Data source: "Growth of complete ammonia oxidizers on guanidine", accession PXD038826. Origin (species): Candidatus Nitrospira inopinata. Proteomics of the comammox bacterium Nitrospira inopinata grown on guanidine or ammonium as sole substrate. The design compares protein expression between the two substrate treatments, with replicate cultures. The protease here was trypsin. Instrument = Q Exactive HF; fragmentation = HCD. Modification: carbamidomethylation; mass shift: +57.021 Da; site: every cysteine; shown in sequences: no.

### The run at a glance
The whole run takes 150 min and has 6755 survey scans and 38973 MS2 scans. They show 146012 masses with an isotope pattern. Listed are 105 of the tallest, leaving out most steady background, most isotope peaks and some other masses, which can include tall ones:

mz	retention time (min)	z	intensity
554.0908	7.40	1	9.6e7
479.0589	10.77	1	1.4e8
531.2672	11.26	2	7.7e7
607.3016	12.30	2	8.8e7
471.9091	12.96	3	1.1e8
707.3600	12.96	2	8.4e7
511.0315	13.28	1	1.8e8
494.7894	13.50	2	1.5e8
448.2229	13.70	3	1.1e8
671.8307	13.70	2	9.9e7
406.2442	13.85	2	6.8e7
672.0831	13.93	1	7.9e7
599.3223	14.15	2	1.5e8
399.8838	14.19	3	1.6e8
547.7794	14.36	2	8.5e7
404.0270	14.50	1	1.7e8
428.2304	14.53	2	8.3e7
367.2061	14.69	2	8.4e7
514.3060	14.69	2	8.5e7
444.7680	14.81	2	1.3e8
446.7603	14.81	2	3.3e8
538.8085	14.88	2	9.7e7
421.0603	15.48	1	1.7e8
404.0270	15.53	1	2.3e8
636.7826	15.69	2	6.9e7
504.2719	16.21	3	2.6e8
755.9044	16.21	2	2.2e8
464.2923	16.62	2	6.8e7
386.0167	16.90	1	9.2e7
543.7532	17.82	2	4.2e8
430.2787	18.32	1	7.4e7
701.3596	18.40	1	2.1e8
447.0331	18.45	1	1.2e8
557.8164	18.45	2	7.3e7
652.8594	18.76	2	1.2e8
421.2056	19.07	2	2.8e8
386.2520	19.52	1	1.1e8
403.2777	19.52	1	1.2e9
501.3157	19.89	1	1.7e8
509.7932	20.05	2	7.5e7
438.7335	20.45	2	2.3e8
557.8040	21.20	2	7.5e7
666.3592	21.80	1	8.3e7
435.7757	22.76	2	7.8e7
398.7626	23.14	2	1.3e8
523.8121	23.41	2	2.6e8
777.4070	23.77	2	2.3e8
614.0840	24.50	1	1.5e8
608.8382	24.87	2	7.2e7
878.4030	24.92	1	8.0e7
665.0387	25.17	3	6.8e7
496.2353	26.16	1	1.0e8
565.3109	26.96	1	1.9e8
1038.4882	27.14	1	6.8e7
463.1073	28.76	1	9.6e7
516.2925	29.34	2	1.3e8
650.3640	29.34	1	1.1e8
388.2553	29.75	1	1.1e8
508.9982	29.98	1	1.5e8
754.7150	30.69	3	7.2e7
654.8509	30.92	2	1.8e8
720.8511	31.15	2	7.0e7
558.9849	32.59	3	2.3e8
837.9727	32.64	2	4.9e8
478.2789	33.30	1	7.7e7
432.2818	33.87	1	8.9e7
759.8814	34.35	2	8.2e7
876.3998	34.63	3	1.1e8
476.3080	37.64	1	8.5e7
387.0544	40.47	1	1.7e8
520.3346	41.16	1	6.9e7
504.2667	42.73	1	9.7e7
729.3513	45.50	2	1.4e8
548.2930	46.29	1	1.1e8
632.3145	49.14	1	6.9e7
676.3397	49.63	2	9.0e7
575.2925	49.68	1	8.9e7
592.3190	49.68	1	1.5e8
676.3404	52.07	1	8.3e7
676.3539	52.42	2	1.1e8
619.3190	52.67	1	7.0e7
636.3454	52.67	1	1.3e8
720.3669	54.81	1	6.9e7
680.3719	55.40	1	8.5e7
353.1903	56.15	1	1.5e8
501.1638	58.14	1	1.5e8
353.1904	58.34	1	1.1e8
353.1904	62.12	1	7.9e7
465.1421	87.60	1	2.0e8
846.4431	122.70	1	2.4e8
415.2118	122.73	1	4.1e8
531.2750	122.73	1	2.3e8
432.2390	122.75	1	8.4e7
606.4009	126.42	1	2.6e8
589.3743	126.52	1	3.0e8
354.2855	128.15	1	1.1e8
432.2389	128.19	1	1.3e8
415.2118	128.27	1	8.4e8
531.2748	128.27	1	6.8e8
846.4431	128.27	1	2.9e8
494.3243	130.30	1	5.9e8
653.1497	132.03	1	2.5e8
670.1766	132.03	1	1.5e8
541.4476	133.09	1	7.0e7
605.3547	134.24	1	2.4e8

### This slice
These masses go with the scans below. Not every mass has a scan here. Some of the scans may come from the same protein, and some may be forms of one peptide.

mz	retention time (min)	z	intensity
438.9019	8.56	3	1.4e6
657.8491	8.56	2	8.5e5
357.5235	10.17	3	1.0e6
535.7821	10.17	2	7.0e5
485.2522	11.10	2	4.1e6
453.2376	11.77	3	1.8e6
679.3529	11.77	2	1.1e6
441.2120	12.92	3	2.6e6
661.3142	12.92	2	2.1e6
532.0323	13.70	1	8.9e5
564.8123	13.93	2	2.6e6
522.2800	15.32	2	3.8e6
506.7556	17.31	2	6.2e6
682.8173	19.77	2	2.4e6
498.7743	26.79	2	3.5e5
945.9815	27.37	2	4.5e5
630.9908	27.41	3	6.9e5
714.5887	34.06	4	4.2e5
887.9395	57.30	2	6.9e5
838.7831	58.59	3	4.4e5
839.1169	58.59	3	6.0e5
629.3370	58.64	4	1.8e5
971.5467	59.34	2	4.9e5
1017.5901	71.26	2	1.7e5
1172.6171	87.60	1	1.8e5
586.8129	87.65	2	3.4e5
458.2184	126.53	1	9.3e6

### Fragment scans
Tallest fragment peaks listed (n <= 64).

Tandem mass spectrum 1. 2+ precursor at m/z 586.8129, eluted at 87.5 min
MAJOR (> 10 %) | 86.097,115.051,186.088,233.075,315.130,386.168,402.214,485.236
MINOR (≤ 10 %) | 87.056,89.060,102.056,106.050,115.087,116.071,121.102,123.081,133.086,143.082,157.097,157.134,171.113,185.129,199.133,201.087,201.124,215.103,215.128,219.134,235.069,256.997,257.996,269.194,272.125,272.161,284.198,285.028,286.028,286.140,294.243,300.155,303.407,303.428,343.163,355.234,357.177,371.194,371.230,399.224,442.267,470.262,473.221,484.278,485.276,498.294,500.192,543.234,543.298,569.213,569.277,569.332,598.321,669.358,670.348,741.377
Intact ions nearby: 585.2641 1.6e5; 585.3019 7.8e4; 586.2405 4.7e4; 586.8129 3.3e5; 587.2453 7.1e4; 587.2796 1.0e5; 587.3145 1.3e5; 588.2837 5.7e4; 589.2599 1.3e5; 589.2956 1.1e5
Peak identities: y1 +S at 106.050, y2 +L at 219.134, b1 +[Carbamyl]-A at 115.051, b2 +A at 186.088, b3 +E at 315.130, b4 +A at 386.168, b5 +V at 485.236, b6 +L at 598.321, b7 +A at 669.358, y2-H2O at 201.124, y3-H2O at 272.161, y4-H2O at 371.230, a1 at 87.056, int(AEA) at 272.125, int(AVL) at 284.198, int(ADV) at 286.140, int(EAV) at 300.155, int(AVLA) at 355.234, int(ADVA) at 357.177, int(AEAV) at 371.194, int(VLAD) at 399.224, L/I immonium at 86.097, E immonium at 102.056
Assignment: [Carbamyl]-AAEAVLADVALS
Reliability: good
Source protein: Amine oxidase, flavin-containing (NITINOP_0921, A0A0S4KRQ6, Candidatus Nitrospira)

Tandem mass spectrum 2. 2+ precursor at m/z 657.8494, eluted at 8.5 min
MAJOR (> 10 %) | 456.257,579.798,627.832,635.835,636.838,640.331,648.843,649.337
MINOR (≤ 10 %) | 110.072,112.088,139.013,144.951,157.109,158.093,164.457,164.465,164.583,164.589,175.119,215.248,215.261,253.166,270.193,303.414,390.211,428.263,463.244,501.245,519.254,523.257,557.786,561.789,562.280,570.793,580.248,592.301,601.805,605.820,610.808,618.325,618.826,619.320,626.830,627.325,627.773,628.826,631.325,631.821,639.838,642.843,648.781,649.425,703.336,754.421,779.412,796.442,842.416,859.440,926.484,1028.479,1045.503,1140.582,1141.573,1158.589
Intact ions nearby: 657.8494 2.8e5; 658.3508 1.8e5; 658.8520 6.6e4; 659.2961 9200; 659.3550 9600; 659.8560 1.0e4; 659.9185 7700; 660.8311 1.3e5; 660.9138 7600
Peak identities: y1 +R at 175.119, y4 +GTG at 390.211, y5 +E at 519.254, y8 +PSR at 859.440, y10 +GE at 1045.503, y10 2+ at 523.257, b2 +LR at 270.193, b4 +GE at 456.257, b7 +PSR at 796.442, b8 2+ +E at 463.244, b11 +GTG at 1140.582, b11 2+ at 570.793, y1-H2O at 157.109, y1-NH3 at 158.093, y5-H2O at 501.245, y8-NH3 at 842.416, y10-NH3 at 1028.479, y11-H2O 2+ at 592.301, b2-NH3 at 253.166, b7-NH3 at 779.412, b11-H2O 2+ at 561.789, b11-NH3 2+ at 562.280, a4 at 428.263, parent-H2O 2+ at 648.843, parent-NH3 2+ at 649.337, R-NH3 immonium at 112.088
Assignment: LRGEPSREGTGR
Reliability: firm
Source protein: Amine oxidase, flavin-containing (NITINOP_0921, A0A0S4KRQ6, Candidatus Nitrospira)

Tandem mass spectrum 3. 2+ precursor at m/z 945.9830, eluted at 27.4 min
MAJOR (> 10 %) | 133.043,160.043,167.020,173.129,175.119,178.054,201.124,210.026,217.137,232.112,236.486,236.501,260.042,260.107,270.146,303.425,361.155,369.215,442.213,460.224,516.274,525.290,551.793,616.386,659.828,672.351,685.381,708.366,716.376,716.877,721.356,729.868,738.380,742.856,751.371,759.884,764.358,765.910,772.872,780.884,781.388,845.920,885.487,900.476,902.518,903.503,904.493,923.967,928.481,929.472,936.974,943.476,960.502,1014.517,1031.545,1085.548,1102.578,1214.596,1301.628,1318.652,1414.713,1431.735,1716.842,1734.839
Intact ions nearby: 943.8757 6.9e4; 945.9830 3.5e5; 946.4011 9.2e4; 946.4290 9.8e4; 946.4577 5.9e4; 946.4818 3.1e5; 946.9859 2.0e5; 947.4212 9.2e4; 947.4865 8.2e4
Peak identities: y1 +R at 175.119, y8 at 960.502, y9 +A at 1031.545, y9 2+ at 516.274, y10 +A at 1102.578, y10 2+ at 551.793, y12 +SE at 1318.652, y12 2+ at 659.828, y13 +L at 1431.735, y13 2+ at 716.376, y14 2+ +V at 765.910, y15 2+ +C at 845.920, b2 +TV at 201.124, b3 +C at 361.155, b4 +V at 460.224, b16 at 1716.842, y4-NH3 at 525.290, y8-NH3 at 943.476, y9-NH3 at 1014.517, y10-NH3 at 1085.548, y11-NH3 at 1214.596, y12-NH3 at 1301.628, y13-NH3 at 1414.713, b4-H2O at 442.213, a2 at 173.129, parent-H2O 2+ at 936.974, C(cam) immonium at 133.043
Assignment: TVCVLSEAAPSYAPNRR
Reliability: firm
Source protein: Amine oxidase, flavin-containing (NITINOP_0921, A0A0S4KRQ6, Candidatus Nitrospira)

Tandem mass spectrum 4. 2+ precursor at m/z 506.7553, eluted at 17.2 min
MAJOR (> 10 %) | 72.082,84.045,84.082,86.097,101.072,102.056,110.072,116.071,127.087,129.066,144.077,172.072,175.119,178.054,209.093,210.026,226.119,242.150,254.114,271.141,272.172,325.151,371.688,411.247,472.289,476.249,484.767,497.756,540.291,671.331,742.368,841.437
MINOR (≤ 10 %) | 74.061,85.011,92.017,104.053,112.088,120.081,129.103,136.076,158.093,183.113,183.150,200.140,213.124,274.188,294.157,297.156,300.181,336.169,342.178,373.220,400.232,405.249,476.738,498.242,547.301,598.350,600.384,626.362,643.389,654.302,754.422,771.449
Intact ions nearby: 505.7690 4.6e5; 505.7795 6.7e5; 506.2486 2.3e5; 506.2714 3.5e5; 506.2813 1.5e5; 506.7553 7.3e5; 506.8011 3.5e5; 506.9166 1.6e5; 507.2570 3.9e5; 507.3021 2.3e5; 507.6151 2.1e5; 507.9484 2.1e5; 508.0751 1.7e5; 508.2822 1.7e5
Peak identities: y1 +R at 175.119, y2 +V at 274.188, y3 +H at 411.247, y4 +E at 540.291, y5 +M at 671.331, y5 2+ at 336.169, y6 +A at 742.368, y6 2+ at 371.688, y7 +V at 841.437, b1 +[Carbamyl]-Q at 172.072, b2 +V at 271.141, b3 +A at 342.178, y1-NH3 at 158.093, y5-NH3 at 654.302, b2-NH3 at 254.114, b3-NH3 at 325.151, a1 at 144.077, parent-NH3 2+ at 498.242, V immonium at 72.082, E-H2O immonium at 84.045, Q immonium at 101.072, E immonium at 102.056, M immonium at 104.053, H immonium at 110.072, R-NH3 immonium at 112.088
Assignment: [Carbamyl]-QVAMEHVR
Reliability: good
Source protein: Putative Quinol-cytochrome c reductase, FeS subunit, modulated with PRC-barrel (Modular protein) (NITINOP_1591, A0A0S4KVP6, Candidatus Nitrospira)

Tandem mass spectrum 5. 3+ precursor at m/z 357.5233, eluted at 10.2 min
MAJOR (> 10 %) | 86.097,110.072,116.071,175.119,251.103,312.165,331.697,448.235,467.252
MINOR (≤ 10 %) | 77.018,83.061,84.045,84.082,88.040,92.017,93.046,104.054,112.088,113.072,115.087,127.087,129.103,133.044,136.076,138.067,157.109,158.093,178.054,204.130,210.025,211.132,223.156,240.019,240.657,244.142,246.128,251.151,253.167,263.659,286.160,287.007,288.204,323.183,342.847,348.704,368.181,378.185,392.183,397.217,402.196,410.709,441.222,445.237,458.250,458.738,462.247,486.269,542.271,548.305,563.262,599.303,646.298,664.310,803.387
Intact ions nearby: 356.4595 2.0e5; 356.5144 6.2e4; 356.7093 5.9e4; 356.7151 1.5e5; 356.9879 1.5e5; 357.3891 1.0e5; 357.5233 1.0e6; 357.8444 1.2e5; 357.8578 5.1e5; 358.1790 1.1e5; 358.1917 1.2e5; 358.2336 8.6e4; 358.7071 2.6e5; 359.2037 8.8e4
Peak identities: y1 +R at 175.119, y2 +I at 288.204, y3 +C at 448.235, y4 +D at 563.262, y5 +T at 664.310, y6 2+ +R at 410.709, y7 2+ +L at 467.252, b2 +HL at 251.151, b3 2+ +R at 204.130, b5 2+ +TD at 312.165, b6 2+ +C at 392.183, y1-H2O at 157.109, y1-NH3 at 158.093, y5-H2O at 646.298, y6-NH3 at 803.387, y6-NH3 2+ at 402.196, y7-H2O 2+ at 458.250, y7-NH3 2+ at 458.738, a2 at 223.156, int(LRTD) at 486.269, L/I immonium at 86.097, D immonium at 88.040, H immonium at 110.072, R-NH3 immonium at 112.088, C(cam) immonium at 133.044
Assignment: HLRTDCIR
Reliability: firm
Source protein: Amine oxidase, flavin-containing (NITINOP_0921, A0A0S4KRQ6, Candidatus Nitrospira)

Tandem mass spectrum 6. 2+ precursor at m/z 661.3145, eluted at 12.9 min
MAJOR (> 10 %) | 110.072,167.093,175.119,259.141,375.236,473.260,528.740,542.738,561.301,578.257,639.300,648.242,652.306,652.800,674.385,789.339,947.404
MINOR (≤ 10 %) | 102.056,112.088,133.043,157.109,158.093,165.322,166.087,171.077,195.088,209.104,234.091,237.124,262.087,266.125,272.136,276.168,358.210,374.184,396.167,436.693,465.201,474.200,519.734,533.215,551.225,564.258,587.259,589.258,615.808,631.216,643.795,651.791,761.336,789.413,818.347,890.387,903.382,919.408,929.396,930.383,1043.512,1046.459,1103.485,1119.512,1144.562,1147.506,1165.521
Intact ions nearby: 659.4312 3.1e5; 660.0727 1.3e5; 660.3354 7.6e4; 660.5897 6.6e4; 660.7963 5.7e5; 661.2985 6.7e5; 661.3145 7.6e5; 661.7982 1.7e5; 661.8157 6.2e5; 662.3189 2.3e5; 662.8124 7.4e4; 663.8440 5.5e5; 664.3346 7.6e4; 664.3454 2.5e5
Peak identities: y1 +R at 175.119, y2 +T at 276.168, y3 +V at 375.236, y5 +GE at 561.301, y6 +I at 674.385, y7 +D at 789.413, y8 2+ +R at 473.260, b2 +CT at 262.087, b4 +DR at 533.215, b5 +D at 648.242, b7 +IG at 818.347, b8 2+ +E at 474.200, b9 +V at 1046.459, b10 +T at 1147.506, y1-H2O at 157.109, y1-NH3 at 158.093, y2-NH3 at 259.141, y3-NH3 at 358.210, y9-NH3 at 1043.512, y10-NH3 at 1144.562, b5-NH3 at 631.216, a1 at 133.043, a2 at 234.091, a10 at 1119.512, parent-H2O 2+ at 652.306, parent-NH3 2+ at 652.800, int(DR) at 272.136, E immonium at 102.056, R-NH3 immonium at 112.088
Assignment: CTDRDIGEVTR
Reliability: firm
Source protein: Putative Quinol-cytochrome c reductase, FeS subunit, modulated with PRC-barrel (Modular protein) (NITINOP_1591, A0A0S4KVP6, Candidatus Nitrospira)

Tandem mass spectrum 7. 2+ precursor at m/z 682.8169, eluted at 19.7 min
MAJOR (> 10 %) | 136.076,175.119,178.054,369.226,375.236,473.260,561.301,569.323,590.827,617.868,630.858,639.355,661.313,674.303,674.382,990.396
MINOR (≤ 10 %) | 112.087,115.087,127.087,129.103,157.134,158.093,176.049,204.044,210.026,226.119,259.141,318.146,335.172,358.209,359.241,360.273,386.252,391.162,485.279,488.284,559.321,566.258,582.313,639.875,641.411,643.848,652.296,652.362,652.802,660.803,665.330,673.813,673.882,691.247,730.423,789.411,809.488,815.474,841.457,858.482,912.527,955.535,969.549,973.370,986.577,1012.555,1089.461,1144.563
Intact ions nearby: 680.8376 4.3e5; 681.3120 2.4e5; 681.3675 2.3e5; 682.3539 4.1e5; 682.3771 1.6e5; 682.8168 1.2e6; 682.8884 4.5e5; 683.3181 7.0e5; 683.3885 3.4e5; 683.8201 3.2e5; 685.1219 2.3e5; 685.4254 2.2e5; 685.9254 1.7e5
Compared with scan 6, the neutral mass is about 43.00 Da heavier. Shared peaks include that scan's y1, y3, y5, y6, y7 and y8 2+. Moved by the same mass: scan 6's b5 to 691.247, b9 to 1089.461.
Peak identities: y1 +R at 175.119, y3 +VT at 375.236, y5 +GE at 561.301, y6 +I at 674.382, y7 +D at 789.411, y8 2+ +R at 473.260, b1 +[Carbamyl]-C at 204.044, b5 at 691.247, b8 +IGE at 990.396, b9 +V at 1089.461, y1-NH3 at 158.093, y2-NH3 at 259.141, y3-NH3 at 358.209, y10-NH3 at 1144.563, b8-NH3 at 973.370, a1 at 176.049, parent-H2O 2+ at 673.813, parent-NH3 2+ at 674.303, R-NH3 immonium at 112.087
Assignment: [Carbamyl]-CTDRDIGEVTR
Reliability: good
Source protein: Putative Quinol-cytochrome c reductase, FeS subunit, modulated with PRC-barrel (Modular protein) (NITINOP_1591, A0A0S4KVP6, Candidatus Nitrospira)

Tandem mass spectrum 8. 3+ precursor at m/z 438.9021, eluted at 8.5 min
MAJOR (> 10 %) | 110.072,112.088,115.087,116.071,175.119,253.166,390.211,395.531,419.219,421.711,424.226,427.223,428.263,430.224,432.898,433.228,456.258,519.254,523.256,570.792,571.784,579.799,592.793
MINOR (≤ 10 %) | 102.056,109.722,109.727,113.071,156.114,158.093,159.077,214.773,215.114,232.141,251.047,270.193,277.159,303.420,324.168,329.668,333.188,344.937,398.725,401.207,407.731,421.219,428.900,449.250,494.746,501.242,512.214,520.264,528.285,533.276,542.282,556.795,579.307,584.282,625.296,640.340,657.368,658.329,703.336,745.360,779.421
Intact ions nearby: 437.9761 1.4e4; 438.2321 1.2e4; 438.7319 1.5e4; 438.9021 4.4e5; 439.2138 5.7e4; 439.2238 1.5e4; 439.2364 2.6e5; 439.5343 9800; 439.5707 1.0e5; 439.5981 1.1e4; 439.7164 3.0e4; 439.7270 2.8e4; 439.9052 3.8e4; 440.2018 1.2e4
Same neutral mass as scan 2, at another charge and at about the same time. Shared peaks include scan 2's b2, b4, b11 2+, y1, y4, y5 and y10 2+.
Peak identities: y1 +R at 175.119, y2 +G at 232.141, y3 +T at 333.188, y4 +G at 390.211, y5 +E at 519.254, y8 2+ +PSR at 430.224, y9 2+ +E at 494.746, y10 2+ +G at 523.256, y11 3+ +R at 401.207, b2 +LR at 270.193, b4 +GE at 456.258, b5 2+ +P at 277.159, b6 +S at 640.340, b7 2+ +R at 398.725, b10 2+ +EGT at 542.282, b11 2+ +G at 570.792, y1-NH3 at 158.093, y2-NH3 at 215.114, y5-H2O at 501.242, y6-NH3 at 658.329, y6-NH3 2+ at 329.668, y7-NH3 at 745.360, y8-H2O 2+ at 421.219, y8-NH3 2+ at 421.711, y11-NH3 2+ at 592.793, b2-NH3 at 253.166, b7-NH3 at 779.421, b10-H2O 2+ at 533.276, a4 at 428.263, parent-H2O 3+ at 432.898, parent-NH3 3+ at 433.228, int(GT) at 159.077, E immonium at 102.056, R-NH3 immonium at 112.088
Assignment: LRGEPSREGTGR
Reliability: firm
Source protein: Amine oxidase, flavin-containing (NITINOP_0921, A0A0S4KRQ6, Candidatus Nitrospira)

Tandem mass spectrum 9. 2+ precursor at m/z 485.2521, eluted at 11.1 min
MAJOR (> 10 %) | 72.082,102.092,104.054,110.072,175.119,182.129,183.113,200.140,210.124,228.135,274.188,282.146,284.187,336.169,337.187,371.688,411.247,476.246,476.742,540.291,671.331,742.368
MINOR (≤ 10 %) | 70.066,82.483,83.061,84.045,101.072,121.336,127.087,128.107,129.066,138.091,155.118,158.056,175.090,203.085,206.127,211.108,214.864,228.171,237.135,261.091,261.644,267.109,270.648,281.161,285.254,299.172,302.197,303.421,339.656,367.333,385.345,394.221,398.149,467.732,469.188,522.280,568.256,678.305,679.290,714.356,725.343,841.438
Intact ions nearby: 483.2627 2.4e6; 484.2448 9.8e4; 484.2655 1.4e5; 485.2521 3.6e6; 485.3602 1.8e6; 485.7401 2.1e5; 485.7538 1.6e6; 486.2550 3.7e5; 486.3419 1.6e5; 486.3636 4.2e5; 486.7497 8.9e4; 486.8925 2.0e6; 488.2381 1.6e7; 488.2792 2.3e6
Against scan 4, the neutral mass is about 43.01 Da lighter. The peaks in common include scan 4's y2, y3, y4, y5, y5 2+, y6, y6 2+ and y7. Moved by the same mass: scan 4's b2 to 228.135, b3 to 299.172.
Peak identities: y1 +R at 175.119, y2 +V at 274.188, y3 +H at 411.247, y4 +E at 540.291, y4 2+ at 270.648, y5 +M at 671.331, y5 2+ at 336.169, y6 +A at 742.368, y6 2+ at 371.688, y7 +V at 841.438, b2 +QV at 228.135, b3 +A at 299.172, y3-NH3 at 394.221, y4-H2O at 522.280, y4-H2O 2+ at 261.644, y6-NH3 at 725.343, b2-H2O at 210.124, b2-NH3 at 211.108, b3-H2O at 281.161, b3-NH3 at 282.146, b6-H2O at 678.305, b6-NH3 at 679.290, b6-H2O 2+ at 339.656, a1 at 101.072, a2 at 200.140, parent-H2O 2+ at 476.246, parent-NH3 2+ at 476.742, int(AM-CO) at 175.090, int(AM) at 203.085, int(HV) at 237.135, int(ME) at 261.091, int(EH) at 267.109, int(MEH) at 398.149, int(AMEH) at 469.188, V immonium at 72.082, E-H2O immonium at 84.045, M immonium at 104.054, H immonium at 110.072
Assignment: QVAMEHVR
Reliability: firm
Source protein: Putative Quinol-cytochrome c reductase, FeS subunit, modulated with PRC-barrel (Modular protein) (NITINOP_1591, A0A0S4KVP6, Candidatus Nitrospira)

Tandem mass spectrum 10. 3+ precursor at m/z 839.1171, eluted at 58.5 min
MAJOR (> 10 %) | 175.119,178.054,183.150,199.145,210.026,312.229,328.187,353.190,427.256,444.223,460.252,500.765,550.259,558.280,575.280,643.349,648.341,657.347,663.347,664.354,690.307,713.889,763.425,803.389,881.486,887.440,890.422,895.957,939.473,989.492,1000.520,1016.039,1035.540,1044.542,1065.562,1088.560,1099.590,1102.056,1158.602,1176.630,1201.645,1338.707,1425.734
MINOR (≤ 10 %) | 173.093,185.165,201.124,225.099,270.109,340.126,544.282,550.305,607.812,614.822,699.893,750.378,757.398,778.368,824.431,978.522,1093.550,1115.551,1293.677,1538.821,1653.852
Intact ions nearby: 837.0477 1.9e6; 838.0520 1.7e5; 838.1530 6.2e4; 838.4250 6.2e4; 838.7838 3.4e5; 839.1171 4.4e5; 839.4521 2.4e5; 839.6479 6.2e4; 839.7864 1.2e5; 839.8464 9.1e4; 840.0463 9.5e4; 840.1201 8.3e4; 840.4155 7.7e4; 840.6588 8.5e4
Peak identities: y1 +R at 175.119, y4 +GVE at 460.252, y5 +D at 575.280, y6 +D at 690.307, y7 +L at 803.389, y8 +S at 890.422, y9 +V at 989.492, y10 +V at 1088.560, y11 +L at 1201.645, y12 +H at 1338.707, y13 +S at 1425.734, y14 +I at 1538.821, y15 +D at 1653.852, y16 2+ +H at 895.957, y17 2+ +S at 939.473, y19 2+ +PI at 1044.542, y20 2+ +D at 1102.056, y21 2+ +L at 1158.602, b2 +VV at 199.145, b3 +L at 312.229, b4 +D at 427.256, b11 at 1176.630, b12 2+ +H at 657.347, b13 2+ +L at 713.889, b14 2+ +V at 763.425, y16-NH3 2+ at 887.440, y19-H2O 2+ at 1035.540, y20-NH3 2+ at 1093.550, b12-H2O 2+ at 648.341, int(IS) at 201.124, int(SH) at 225.099, int(VLD) at 328.187, int(SHD) at 340.126, int(PISHD) at 550.259, int(PISHDI) at 663.347, int(PISHDI) isotope at 664.354
Assignment: VVLDPISHDISHLVVSLDDGVER with an M+1 precursor
Reliability: firm
Source protein: Putative Quinol-cytochrome c reductase, FeS subunit, modulated with PRC-barrel (Modular protein) (NITINOP_1591, A0A0S4KVP6, Candidatus Nitrospira)

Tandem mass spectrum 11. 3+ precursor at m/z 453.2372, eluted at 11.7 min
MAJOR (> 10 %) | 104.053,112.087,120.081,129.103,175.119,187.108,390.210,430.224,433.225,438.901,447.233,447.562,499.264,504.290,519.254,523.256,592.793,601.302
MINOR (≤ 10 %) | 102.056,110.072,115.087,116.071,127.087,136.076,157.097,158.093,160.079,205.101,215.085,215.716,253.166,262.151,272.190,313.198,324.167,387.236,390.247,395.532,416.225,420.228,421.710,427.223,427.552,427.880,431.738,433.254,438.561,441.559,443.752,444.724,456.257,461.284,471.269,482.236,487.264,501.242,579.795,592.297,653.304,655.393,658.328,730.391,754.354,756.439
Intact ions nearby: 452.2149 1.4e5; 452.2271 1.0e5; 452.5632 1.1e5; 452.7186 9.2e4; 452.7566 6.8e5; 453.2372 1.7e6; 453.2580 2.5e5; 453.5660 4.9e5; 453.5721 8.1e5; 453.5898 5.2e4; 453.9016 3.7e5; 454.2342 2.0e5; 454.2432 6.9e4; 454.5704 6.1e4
Compared with scan 8, the neutral mass is about 43.01 Da heavier. Shared peaks include scan 8's y1, y4, y5, y8 2+ and y10 2+. Shifted by that mass, divided by the ion's charge: that scan's b2 to 313.198, b4 to 499.264, b7 2+ to 420.228, b11 2+ to 592.297.
Peak identities: y1 +R at 175.119, y4 +GTG at 390.210, y5 +E at 519.254, y8 2+ +PSR at 430.224, y10 2+ +GE at 523.256, y11 2+ +R at 601.302, b1 +[Carbamyl]-L at 157.097, b2 +R at 313.198, b4 +GE at 499.264, b7 2+ +PSR at 420.228, b11 2+ at 592.297, y1-NH3 at 158.093, y5-H2O at 501.242, y6-NH3 at 658.328, y8-NH3 2+ at 421.710, y11-NH3 2+ at 592.793, b4-NH3 at 482.236, a1 at 129.103, a4 at 471.269, parent-H2O 3+ at 447.233, parent-NH3 3+ at 447.562, E immonium at 102.056, R-NH3 immonium at 112.087
Assignment: [Carbamyl]-LRGEPSREGTGR
Reliability: good
Source protein: Amine oxidase, flavin-containing (NITINOP_0921, A0A0S4KRQ6, Candidatus Nitrospira)

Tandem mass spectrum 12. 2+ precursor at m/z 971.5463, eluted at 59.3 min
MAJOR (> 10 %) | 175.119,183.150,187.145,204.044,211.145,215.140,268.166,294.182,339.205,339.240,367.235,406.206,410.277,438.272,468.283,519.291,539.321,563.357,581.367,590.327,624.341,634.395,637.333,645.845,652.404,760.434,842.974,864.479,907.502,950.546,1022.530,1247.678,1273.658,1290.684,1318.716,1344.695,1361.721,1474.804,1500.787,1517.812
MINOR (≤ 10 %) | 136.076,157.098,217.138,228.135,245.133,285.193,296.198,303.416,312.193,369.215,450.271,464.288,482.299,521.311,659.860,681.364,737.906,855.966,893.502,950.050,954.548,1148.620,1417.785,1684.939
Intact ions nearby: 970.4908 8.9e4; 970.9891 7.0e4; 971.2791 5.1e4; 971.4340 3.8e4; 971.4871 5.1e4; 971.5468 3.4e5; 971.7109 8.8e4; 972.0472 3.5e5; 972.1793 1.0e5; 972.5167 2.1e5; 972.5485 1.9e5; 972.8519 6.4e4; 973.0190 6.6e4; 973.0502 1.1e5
Peak identities: y1 +R at 175.119, y4 +GSS at 406.206, y5 +L at 519.291, y6 +A at 590.327, y8 +GL at 760.434, y9 +F at 907.502, y10 +D at 1022.530, y12 +PK[Carbamyl] at 1290.684, y12 2+ at 645.845, y13 +A at 1361.721, y13 2+ at 681.364, y15 +GV at 1517.812, y17 2+ +PL at 864.479, b2 +IT at 215.140, b3 +P at 312.193, b5 +LG at 482.299, b6 +V at 581.367, b7 +A at 652.404, y12-NH3 at 1273.658, y12-NH3 2+ at 637.333, y13-NH3 at 1344.695, y15-NH3 at 1500.787, y17-NH3 2+ at 855.966, b3-H2O at 294.182, b5-H2O at 464.288, b6-H2O at 563.357, b7-H2O at 634.395, a2 at 187.145, int(GV) at 157.098, int(PL-CO) at 183.150, int(PL) at 211.145, int(GVA) at 228.135, int(PLG) at 268.166, int(PLGV) at 367.235, int(TPLG) at 369.215, int(PLGVA) at 438.272
Assignment: ITPLGVAPK[Carbamyl]DFGLALGSSR
Reliability: good
Source protein: Anthranilate phosphoribosyltransferase (trpD, A0A0S4KSU2, Candidatus Nitrospira)

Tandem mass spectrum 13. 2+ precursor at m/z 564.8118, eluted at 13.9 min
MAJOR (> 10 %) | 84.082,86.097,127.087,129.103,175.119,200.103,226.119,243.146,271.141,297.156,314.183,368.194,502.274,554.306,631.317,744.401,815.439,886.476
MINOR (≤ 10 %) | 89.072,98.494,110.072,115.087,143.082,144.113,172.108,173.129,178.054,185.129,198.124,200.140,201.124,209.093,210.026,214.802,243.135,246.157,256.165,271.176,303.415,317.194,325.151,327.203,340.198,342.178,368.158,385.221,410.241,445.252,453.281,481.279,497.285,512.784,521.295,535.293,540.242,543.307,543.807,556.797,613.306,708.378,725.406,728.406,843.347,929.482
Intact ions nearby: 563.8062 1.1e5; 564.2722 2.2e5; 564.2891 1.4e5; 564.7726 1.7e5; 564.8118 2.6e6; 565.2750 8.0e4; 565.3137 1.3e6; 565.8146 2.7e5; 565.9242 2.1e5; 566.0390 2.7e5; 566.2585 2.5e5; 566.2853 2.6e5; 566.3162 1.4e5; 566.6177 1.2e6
Peak identities: y1 +R at 175.119, y2 +A at 246.157, y3 +A at 317.194, y5 +GA at 445.252, y6 +G at 502.274, y7 +E at 631.317, y8 +L at 744.401, y9 +A at 815.439, y10 +A at 886.476, b2 +AK[Carbamyl] at 243.146, b3 +A at 314.183, b4 +A at 385.221, y7-H2O at 613.306, b2-NH3 at 226.119, b3-NH3 at 297.156, b4-NH3 at 368.194, b5-NH3 at 481.279, int(AA-CO) at 115.087, int(AA) at 143.082, int(AL) at 185.129, int(GAA) at 200.103, int(LE) at 243.135, int(AAL) at 256.165, int(GAAA) at 271.141, L/I immonium at 86.097
Assignment: AK[Carbamyl]AALEGGAAAR
Reliability: fair
Other candidates: [Carbamyl]-AKAALEGGAAAR [speculative]
The fragments leave the site open.
Source protein: Anthranilate phosphoribosyltransferase (trpD, A0A0S4KSU2, Candidatus Nitrospira)

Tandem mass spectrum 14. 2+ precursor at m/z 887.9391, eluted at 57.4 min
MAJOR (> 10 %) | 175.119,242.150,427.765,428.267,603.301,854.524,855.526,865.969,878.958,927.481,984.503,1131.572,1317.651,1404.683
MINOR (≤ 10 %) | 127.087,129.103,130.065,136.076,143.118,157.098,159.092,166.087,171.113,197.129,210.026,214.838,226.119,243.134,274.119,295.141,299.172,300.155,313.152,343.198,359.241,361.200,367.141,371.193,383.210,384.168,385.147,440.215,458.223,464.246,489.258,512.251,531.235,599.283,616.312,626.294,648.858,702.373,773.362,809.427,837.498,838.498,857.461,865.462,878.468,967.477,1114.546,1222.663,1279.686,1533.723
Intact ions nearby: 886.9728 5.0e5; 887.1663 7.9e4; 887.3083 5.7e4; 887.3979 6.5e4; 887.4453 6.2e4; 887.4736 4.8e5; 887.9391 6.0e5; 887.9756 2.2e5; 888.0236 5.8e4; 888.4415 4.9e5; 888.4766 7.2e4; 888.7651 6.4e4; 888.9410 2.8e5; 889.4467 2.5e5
Peak identities: y1 +R at 175.119, y2 +W at 361.200, y3 +Q at 489.258, y4 +N at 603.301, y5 +V at 702.373, y7 +PQ at 927.481, y7 2+ at 464.246, y8 +G at 984.503, y9 +F at 1131.572, y10 +W at 1317.651, y11 +S at 1404.683, y12 +E at 1533.723, b3 +AGL at 242.150, b4 +E at 371.193, b5 +S at 458.223, y8-NH3 at 967.477, y9-NH3 at 1114.546, b5-H2O at 440.215, b6-H2O at 626.294, b7-H2O at 773.362, a4 at 343.198, int(GL-CO) at 143.118, int(GL) at 171.113, int(PQ) at 226.119, int(LE) at 243.134, int(SW) at 274.119, int(GLE) at 300.155, W immonium at 159.092
Assignment: AGLESWFGPQVNQWR
Reliability: firm
Source protein: Amine oxidase, flavin-containing (NITINOP_0921, A0A0S4KRQ6, Candidatus Nitrospira)

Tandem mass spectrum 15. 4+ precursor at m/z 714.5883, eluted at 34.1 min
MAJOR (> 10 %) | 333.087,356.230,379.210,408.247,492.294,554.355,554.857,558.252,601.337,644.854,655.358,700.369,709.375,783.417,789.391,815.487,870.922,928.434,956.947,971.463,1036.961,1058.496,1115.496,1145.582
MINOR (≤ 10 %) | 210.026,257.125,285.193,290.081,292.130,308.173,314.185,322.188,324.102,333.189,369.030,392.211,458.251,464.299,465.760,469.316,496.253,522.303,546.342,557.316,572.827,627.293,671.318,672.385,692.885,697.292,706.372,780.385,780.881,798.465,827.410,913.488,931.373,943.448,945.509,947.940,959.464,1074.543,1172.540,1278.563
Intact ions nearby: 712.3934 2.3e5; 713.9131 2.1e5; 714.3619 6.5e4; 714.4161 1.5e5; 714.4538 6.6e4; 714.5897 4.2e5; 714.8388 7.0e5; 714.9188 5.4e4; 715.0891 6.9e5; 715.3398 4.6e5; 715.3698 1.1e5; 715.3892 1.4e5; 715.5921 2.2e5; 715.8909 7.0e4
Peak identities: y8 at 815.487, y8 2+ at 408.247, y9 2+ +D at 465.760, y10 2+ +L at 522.303, y11 2+ +T at 572.827, y12 2+ +G at 601.337, y13 2+ +S at 644.854, y14 2+ +E at 709.375, y15 2+ +C at 789.391, y16 2+ +Y at 870.922, y17 2+ +D at 928.434, y18 2+ +G at 956.947, y19 2+ +C at 1036.961, b3 +LAH at 322.188, b4 +G at 379.210, b5 +L at 492.294, b6 +Y at 655.358, b7 +Q at 783.417, b7 2+ at 392.211, b8 +C at 943.448, b10 +GD at 1115.496, b10 2+ at 558.252, b11 +Y at 1278.563, y4-NH3 at 458.251, y5-NH3 at 557.316, y8-NH3 at 798.465, y9-NH3 at 913.488, y14-H2O 2+ at 700.369, y15-H2O 2+ at 780.385, y15-NH3 2+ at 780.881, y18-H2O 2+ at 947.940, a5 at 464.299, int(CE) at 290.081, int(YQ) at 292.130, int(HGL) at 308.173, int(YC) at 324.102, int(CGD) at 333.087
Assignment: LAHGLYQCGDYCESGTLDGALVSGRR
Reliability: firm
Source protein: Amine oxidase, flavin-containing (NITINOP_0921, A0A0S4KRQ6, Candidatus Nitrospira)

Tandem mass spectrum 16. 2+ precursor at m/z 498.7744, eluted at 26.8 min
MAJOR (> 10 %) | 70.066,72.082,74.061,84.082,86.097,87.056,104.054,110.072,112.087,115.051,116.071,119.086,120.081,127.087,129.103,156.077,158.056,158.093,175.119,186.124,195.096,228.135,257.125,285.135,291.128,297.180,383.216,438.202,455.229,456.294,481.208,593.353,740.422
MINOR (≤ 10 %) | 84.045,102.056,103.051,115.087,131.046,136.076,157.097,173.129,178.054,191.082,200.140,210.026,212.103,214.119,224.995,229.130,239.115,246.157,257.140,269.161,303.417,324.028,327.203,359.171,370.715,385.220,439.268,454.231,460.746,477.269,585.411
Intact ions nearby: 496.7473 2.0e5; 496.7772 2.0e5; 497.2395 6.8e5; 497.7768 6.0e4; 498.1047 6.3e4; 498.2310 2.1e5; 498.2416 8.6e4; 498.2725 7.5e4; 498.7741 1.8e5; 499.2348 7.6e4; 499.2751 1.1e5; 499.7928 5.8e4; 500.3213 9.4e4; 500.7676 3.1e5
Peak identities: y1 +R at 175.119, y2 +A at 246.157, y4 +PI at 456.294, y5 +H at 593.353, y5 2+ at 297.180, y6 +F at 740.422, y6 2+ at 370.715, b1 +[Carbamyl]-N at 158.056, b2 +V at 257.125, y1-NH3 at 158.093, y4-NH3 at 439.268, b2-H2O at 239.115, a2 at 229.130, int(FH-CO) at 257.140, int(FH) at 285.135, P immonium at 70.066, V immonium at 72.082, L/I immonium at 86.097, N immonium at 87.056, H immonium at 110.072, R-NH3 immonium at 112.087, F immonium at 120.081
Assignment: [Carbamyl]-NVFHPIAR
Reliability: good
Source protein: Anthranilate phosphoribosyltransferase (trpD, A0A0S4KSU2, Candidatus Nitrospira)

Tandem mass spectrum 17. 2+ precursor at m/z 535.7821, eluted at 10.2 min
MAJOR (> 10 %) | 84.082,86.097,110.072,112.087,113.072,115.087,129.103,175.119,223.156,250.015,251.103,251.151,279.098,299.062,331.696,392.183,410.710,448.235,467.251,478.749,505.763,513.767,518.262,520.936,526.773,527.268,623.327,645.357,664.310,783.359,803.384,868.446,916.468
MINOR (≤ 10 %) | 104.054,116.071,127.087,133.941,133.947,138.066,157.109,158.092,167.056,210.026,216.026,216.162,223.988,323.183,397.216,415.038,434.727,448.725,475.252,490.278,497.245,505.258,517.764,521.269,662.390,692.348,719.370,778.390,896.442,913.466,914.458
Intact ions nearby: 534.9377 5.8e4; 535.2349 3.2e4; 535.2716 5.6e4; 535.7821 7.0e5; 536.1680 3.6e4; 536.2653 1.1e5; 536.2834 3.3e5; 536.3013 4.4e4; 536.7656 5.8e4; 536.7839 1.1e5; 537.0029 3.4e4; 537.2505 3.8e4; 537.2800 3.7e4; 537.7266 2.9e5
Same neutral mass as scan 5, at another charge and at about the same time. Recurring here: that scan's b2, b6 2+, y1, y3, y5, y6 2+ and y7 2+.
Peak identities: y1 +R at 175.119, y3 +CI at 448.235, y5 +TD at 664.310, y6 2+ +R at 410.710, y7 2+ +L at 467.251, b2 +HL at 251.151, b5 +RTD at 623.327, b6 +C at 783.359, b6 2+ at 392.183, b7 +I at 896.442, b7 2+ at 448.725, y1-H2O at 157.109, y1-NH3 at 158.092, y6-NH3 at 803.384, y7-NH3 at 916.468, a2 at 223.156, a7 at 868.446, parent-H2O 2+ at 526.773, parent-NH3 2+ at 527.268, L/I immonium at 86.097, H immonium at 110.072, R-NH3 immonium at 112.087
Assignment: HLRTDCIR
Reliability: firm
Source protein: Amine oxidase, flavin-containing (NITINOP_0921, A0A0S4KRQ6, Candidatus Nitrospira)

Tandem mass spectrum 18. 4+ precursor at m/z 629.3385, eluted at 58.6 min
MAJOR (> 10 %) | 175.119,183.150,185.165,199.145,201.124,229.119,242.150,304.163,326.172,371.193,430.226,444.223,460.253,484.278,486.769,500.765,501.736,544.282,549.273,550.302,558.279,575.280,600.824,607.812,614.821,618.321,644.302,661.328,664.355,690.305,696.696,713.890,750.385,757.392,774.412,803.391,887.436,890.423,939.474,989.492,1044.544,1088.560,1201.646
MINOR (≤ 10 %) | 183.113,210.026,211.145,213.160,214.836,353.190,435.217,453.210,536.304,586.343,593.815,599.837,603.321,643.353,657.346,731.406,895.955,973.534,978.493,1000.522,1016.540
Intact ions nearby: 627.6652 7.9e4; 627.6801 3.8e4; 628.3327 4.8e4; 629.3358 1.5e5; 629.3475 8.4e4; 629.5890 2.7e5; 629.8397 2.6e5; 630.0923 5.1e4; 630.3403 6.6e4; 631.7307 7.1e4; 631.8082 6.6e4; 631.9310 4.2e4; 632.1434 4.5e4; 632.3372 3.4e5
Peak identities: y1 +R at 175.119, y2 +E at 304.163, y4 +GV at 460.253, y5 +D at 575.280, y6 +D at 690.305, y7 +L at 803.391, y8 +S at 890.423, y9 +V at 989.492, y10 +V at 1088.560, y11 +L at 1201.646, y16 2+ at 895.955, y17 2+ +S at 939.474, y19 2+ +PI at 1044.544, y19 3+ at 696.696, b2 +VV at 199.145, b12 2+ at 657.346, b13 2+ +L at 713.890, y16-NH3 2+ at 887.436, int(IS-H2O) at 183.113, int(PI-CO) at 183.150, int(VL-CO) at 185.165, int(IS) at 201.124, int(PI) at 211.145, int(VL) at 213.160, int(LD) at 229.119, int(LDP) at 326.172, int(ISHD) at 453.210
Assignment: VVLDPISHDISHLVVSLDDGVER
Reliability: firm
Source protein: Putative Quinol-cytochrome c reductase, FeS subunit, modulated with PRC-barrel (Modular protein) (NITINOP_1591, A0A0S4KVP6, Candidatus Nitrospira)

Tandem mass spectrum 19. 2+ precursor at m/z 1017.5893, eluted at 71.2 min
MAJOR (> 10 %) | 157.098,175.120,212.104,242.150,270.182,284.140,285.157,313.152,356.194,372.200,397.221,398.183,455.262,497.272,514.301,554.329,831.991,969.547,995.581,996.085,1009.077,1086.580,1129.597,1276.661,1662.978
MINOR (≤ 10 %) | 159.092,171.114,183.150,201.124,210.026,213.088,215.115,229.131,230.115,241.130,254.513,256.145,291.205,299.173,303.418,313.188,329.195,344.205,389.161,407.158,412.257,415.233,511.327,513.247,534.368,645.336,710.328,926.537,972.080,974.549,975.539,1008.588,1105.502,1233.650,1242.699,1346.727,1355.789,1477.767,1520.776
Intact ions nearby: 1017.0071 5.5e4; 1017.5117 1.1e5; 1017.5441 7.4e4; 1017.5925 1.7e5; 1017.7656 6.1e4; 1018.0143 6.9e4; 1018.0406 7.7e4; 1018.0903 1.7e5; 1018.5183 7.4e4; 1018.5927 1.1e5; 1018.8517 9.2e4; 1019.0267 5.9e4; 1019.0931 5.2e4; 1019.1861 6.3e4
Peak identities: y1 +R at 175.120, y13 at 1242.699, y14 +L at 1355.789, y17 +PPL at 1662.978, y17 2+ at 831.991, b3 +[Carbamyl]-TAR at 372.200, y2-NH3 at 229.131, y3-NH3 at 389.161, a3 at 344.205, parent-H2O 2+ at 1008.588, parent-NH3 2+ at 1009.077, int(IGA) at 242.150, int(IGAG) at 299.173, int(AGLA) at 313.188, int(PPLLI) at 534.368
Assignment: [Carbamyl]-TARPPLLIIGAGLAGLACAR
Reliability: speculative
Source protein: Amine oxidase, flavin-containing (NITINOP_0921, A0A0S4KRQ6, Candidatus Nitrospira), if the peptide is right

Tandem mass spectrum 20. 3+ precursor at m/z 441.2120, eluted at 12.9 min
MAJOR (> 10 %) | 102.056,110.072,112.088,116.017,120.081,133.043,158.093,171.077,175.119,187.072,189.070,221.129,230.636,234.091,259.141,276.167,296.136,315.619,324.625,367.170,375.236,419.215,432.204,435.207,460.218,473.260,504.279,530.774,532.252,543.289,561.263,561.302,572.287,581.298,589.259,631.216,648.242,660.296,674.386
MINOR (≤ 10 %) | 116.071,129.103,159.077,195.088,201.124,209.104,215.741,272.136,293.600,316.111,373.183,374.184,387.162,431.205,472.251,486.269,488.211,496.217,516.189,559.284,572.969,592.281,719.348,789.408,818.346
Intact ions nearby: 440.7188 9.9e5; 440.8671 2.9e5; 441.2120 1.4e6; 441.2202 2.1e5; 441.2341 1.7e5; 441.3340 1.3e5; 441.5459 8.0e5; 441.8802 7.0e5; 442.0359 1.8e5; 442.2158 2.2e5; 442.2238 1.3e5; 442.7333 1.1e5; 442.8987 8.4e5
Same neutral mass as scan 6, in a different charge state and at about the same time. Shared peaks include that scan's b7, y1, y2, y3, y5, y6, y7 and y8 2+.
Peak identities: y1 +R at 175.119, y2 +T at 276.167, y3 +V at 375.236, y4 +E at 504.279, y5 +G at 561.302, y6 +I at 674.386, y7 +D at 789.408, y8 2+ +R at 473.260, y9 2+ +D at 530.774, y10 2+ +T at 581.298, b5 at 648.242, b5 2+ at 324.625, b7 +IG at 818.346, y1-NH3 at 158.093, y2-NH3 at 259.141, y4-H2O at 486.269, y5-H2O at 543.289, y10-H2O 2+ at 572.287, b4-NH3 at 516.189, b5-NH3 at 631.216, b5-H2O 2+ at 315.619, b5-NH3 2+ at 316.111, a1 at 133.043, a2 at 234.091, parent-H2O 3+ at 435.207, int(GE-CO) at 159.077, int(GE) at 187.072, int(VT) at 201.124, int(DR) at 272.136, int(TDR) at 373.183, int(DRD) at 387.162, int(TDRD) at 488.211, E immonium at 102.056, R-NH3 immonium at 112.088
Assignment: CTDRDIGEVTR
Reliability: firm
Source protein: Putative Quinol-cytochrome c reductase, FeS subunit, modulated with PRC-barrel (Modular protein) (NITINOP_1591, A0A0S4KVP6, Candidatus Nitrospira)

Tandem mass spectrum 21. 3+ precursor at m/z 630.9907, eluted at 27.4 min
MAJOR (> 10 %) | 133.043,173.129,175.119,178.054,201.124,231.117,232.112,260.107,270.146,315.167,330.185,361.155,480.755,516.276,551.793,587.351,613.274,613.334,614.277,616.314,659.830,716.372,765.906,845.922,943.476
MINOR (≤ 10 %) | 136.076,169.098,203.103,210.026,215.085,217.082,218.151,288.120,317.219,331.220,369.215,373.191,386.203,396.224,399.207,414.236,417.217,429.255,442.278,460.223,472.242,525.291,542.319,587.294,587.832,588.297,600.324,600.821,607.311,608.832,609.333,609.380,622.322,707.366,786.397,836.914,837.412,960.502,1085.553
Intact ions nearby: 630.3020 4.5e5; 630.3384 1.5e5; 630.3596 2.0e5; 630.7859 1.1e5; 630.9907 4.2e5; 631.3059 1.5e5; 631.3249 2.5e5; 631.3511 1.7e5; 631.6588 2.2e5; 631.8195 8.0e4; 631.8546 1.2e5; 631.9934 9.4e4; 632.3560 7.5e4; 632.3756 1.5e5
Same neutral mass as scan 3, at another charge and at about the same time. The peaks in common include scan 3's y1, y8, y9 2+, y10 2+, y12 2+, y13 2+, y14 2+ and y15 2+.
Peak identities: y1 +R at 175.119, y2 +R at 331.220, y4 +PN at 542.319, y8 at 960.502, y8 2+ at 480.755, y9 2+ +A at 516.276, y10 2+ +A at 551.793, y11 2+ +E at 616.314, y12 2+ +S at 659.830, y13 2+ +L at 716.372, y14 2+ +V at 765.906, y15 2+ +C at 845.922, b2 +TV at 201.124, b3 +C at 361.155, b4 +V at 460.223, y4-NH3 at 525.291, y8-NH3 at 943.476, y8-NH3 2+ at 472.242, y10-NH3 at 1085.553, y11-H2O 2+ at 607.311, y13-H2O 2+ at 707.366, y15-H2O 2+ at 836.914, y15-NH3 2+ at 837.412, a2 at 173.129, int(AP) at 169.098, int(SE) at 217.082, int(VC-CO) at 232.112, int(VC) at 260.107, int(SEA) at 288.120, int(CVL) at 373.191, C(cam) immonium at 133.043, Y immonium at 136.076
Assignment: TVCVLSEAAPSYAPNRR
Reliability: firm
Source protein: Amine oxidase, flavin-containing (NITINOP_0921, A0A0S4KRQ6, Candidatus Nitrospira)

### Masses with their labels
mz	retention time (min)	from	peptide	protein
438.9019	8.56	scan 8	LRGEPSREGTGR	Amine oxidase, flavin-containing (A0A0S4KRQ6)
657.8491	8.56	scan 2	LRGEPSREGTGR	Amine oxidase, flavin-containing (A0A0S4KRQ6)
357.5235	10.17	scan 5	HLRTDCIR	Amine oxidase, flavin-containing (A0A0S4KRQ6)
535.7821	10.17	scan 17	HLRTDCIR	Amine oxidase, flavin-containing (A0A0S4KRQ6)
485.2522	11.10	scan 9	QVAMEHVR	Putative Quinol-cytochrome c reductase, FeS subunit, modulated with PRC-barrel (Modular protein) (A0A0S4KVP6)
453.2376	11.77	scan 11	[Carbamyl]-LRGEPSREGTGR	Amine oxidase, flavin-containing (A0A0S4KRQ6)
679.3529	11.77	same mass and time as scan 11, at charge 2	[Carbamyl]-LRGEPSREGTGR	Amine oxidase, flavin-containing (A0A0S4KRQ6)
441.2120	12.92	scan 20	CTDRDIGEVTR	Putative Quinol-cytochrome c reductase, FeS subunit, modulated with PRC-barrel (Modular protein) (A0A0S4KVP6)
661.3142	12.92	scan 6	CTDRDIGEVTR	Putative Quinol-cytochrome c reductase, FeS subunit, modulated with PRC-barrel (Modular protein) (A0A0S4KVP6)
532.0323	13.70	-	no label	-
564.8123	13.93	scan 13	AK[Carbamyl]AALEGGAAAR (site uncertain)	trpD
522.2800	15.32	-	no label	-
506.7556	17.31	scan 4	[Carbamyl]-QVAMEHVR	Putative Quinol-cytochrome c reductase, FeS subunit, modulated with PRC-barrel (Modular protein) (A0A0S4KVP6)
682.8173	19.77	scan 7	[Carbamyl]-CTDRDIGEVTR	Putative Quinol-cytochrome c reductase, FeS subunit, modulated with PRC-barrel (Modular protein) (A0A0S4KVP6)
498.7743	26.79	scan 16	[Carbamyl]-NVFHPIAR	trpD
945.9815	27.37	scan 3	TVCVLSEAAPSYAPNRR	Amine oxidase, flavin-containing (A0A0S4KRQ6)
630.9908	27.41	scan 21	TVCVLSEAAPSYAPNRR	Amine oxidase, flavin-containing (A0A0S4KRQ6)
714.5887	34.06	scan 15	LAHGLYQCGDYCESGTLDGALVSGRR	Amine oxidase, flavin-containing (A0A0S4KRQ6)
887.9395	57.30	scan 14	AGLESWFGPQVNQWR	Amine oxidase, flavin-containing (A0A0S4KRQ6)
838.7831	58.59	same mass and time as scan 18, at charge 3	VVLDPISHDISHLVVSLDDGVER	Putative Quinol-cytochrome c reductase, FeS subunit, modulated with PRC-barrel (Modular protein) (A0A0S4KVP6)
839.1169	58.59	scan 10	VVLDPISHDISHLVVSLDDGVER with an M+1 precursor	Putative Quinol-cytochrome c reductase, FeS subunit, modulated with PRC-barrel (Modular protein) (A0A0S4KVP6)
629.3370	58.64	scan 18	VVLDPISHDISHLVVSLDDGVER	Putative Quinol-cytochrome c reductase, FeS subunit, modulated with PRC-barrel (Modular protein) (A0A0S4KVP6)
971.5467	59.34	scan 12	ITPLGVAPK[Carbamyl]DFGLALGSSR	trpD
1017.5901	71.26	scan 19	[Carbamyl]-TARPPLLIIGAGLAGLACAR (only a guess)	Amine oxidase, flavin-containing (A0A0S4KRQ6), if the peptide is right
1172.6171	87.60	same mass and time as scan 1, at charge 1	[Carbamyl]-AAEAVLADVALS	Amine oxidase, flavin-containing (A0A0S4KRQ6)
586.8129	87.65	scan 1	[Carbamyl]-AAEAVLADVALS	Amine oxidase, flavin-containing (A0A0S4KRQ6)
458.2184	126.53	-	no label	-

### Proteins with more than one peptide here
- Scans 1, 2, 3, 5, 8, 11, 14, 15, 17 and 21: 6 peptides of Amine oxidase, flavin-containing (NITINOP_0921, A0A0S4KRQ6, Candidatus Nitrospira). These scans cover residues 258-269, 299-315, 338-360 and 380-417 of its 417 residues. Scan 19 may belong here too.
- Scans 4, 6, 7, 9, 10, 18 and 20: 3 peptides of Putative Quinol-cytochrome c reductase, FeS subunit, modulated with PRC-barrel (Modular protein) (NITINOP_1591, A0A0S4KVP6, Candidatus Nitrospira). These scans cover residues 12-53 of its 311 residues.
- Scans 12, 13 and 16: 3 peptides of Anthranilate phosphoribosyltransferase (trpD, A0A0S4KSU2, Candidatus Nitrospira). These scans cover residues 178-185, 248-266 and 323-334 of its 346 residues.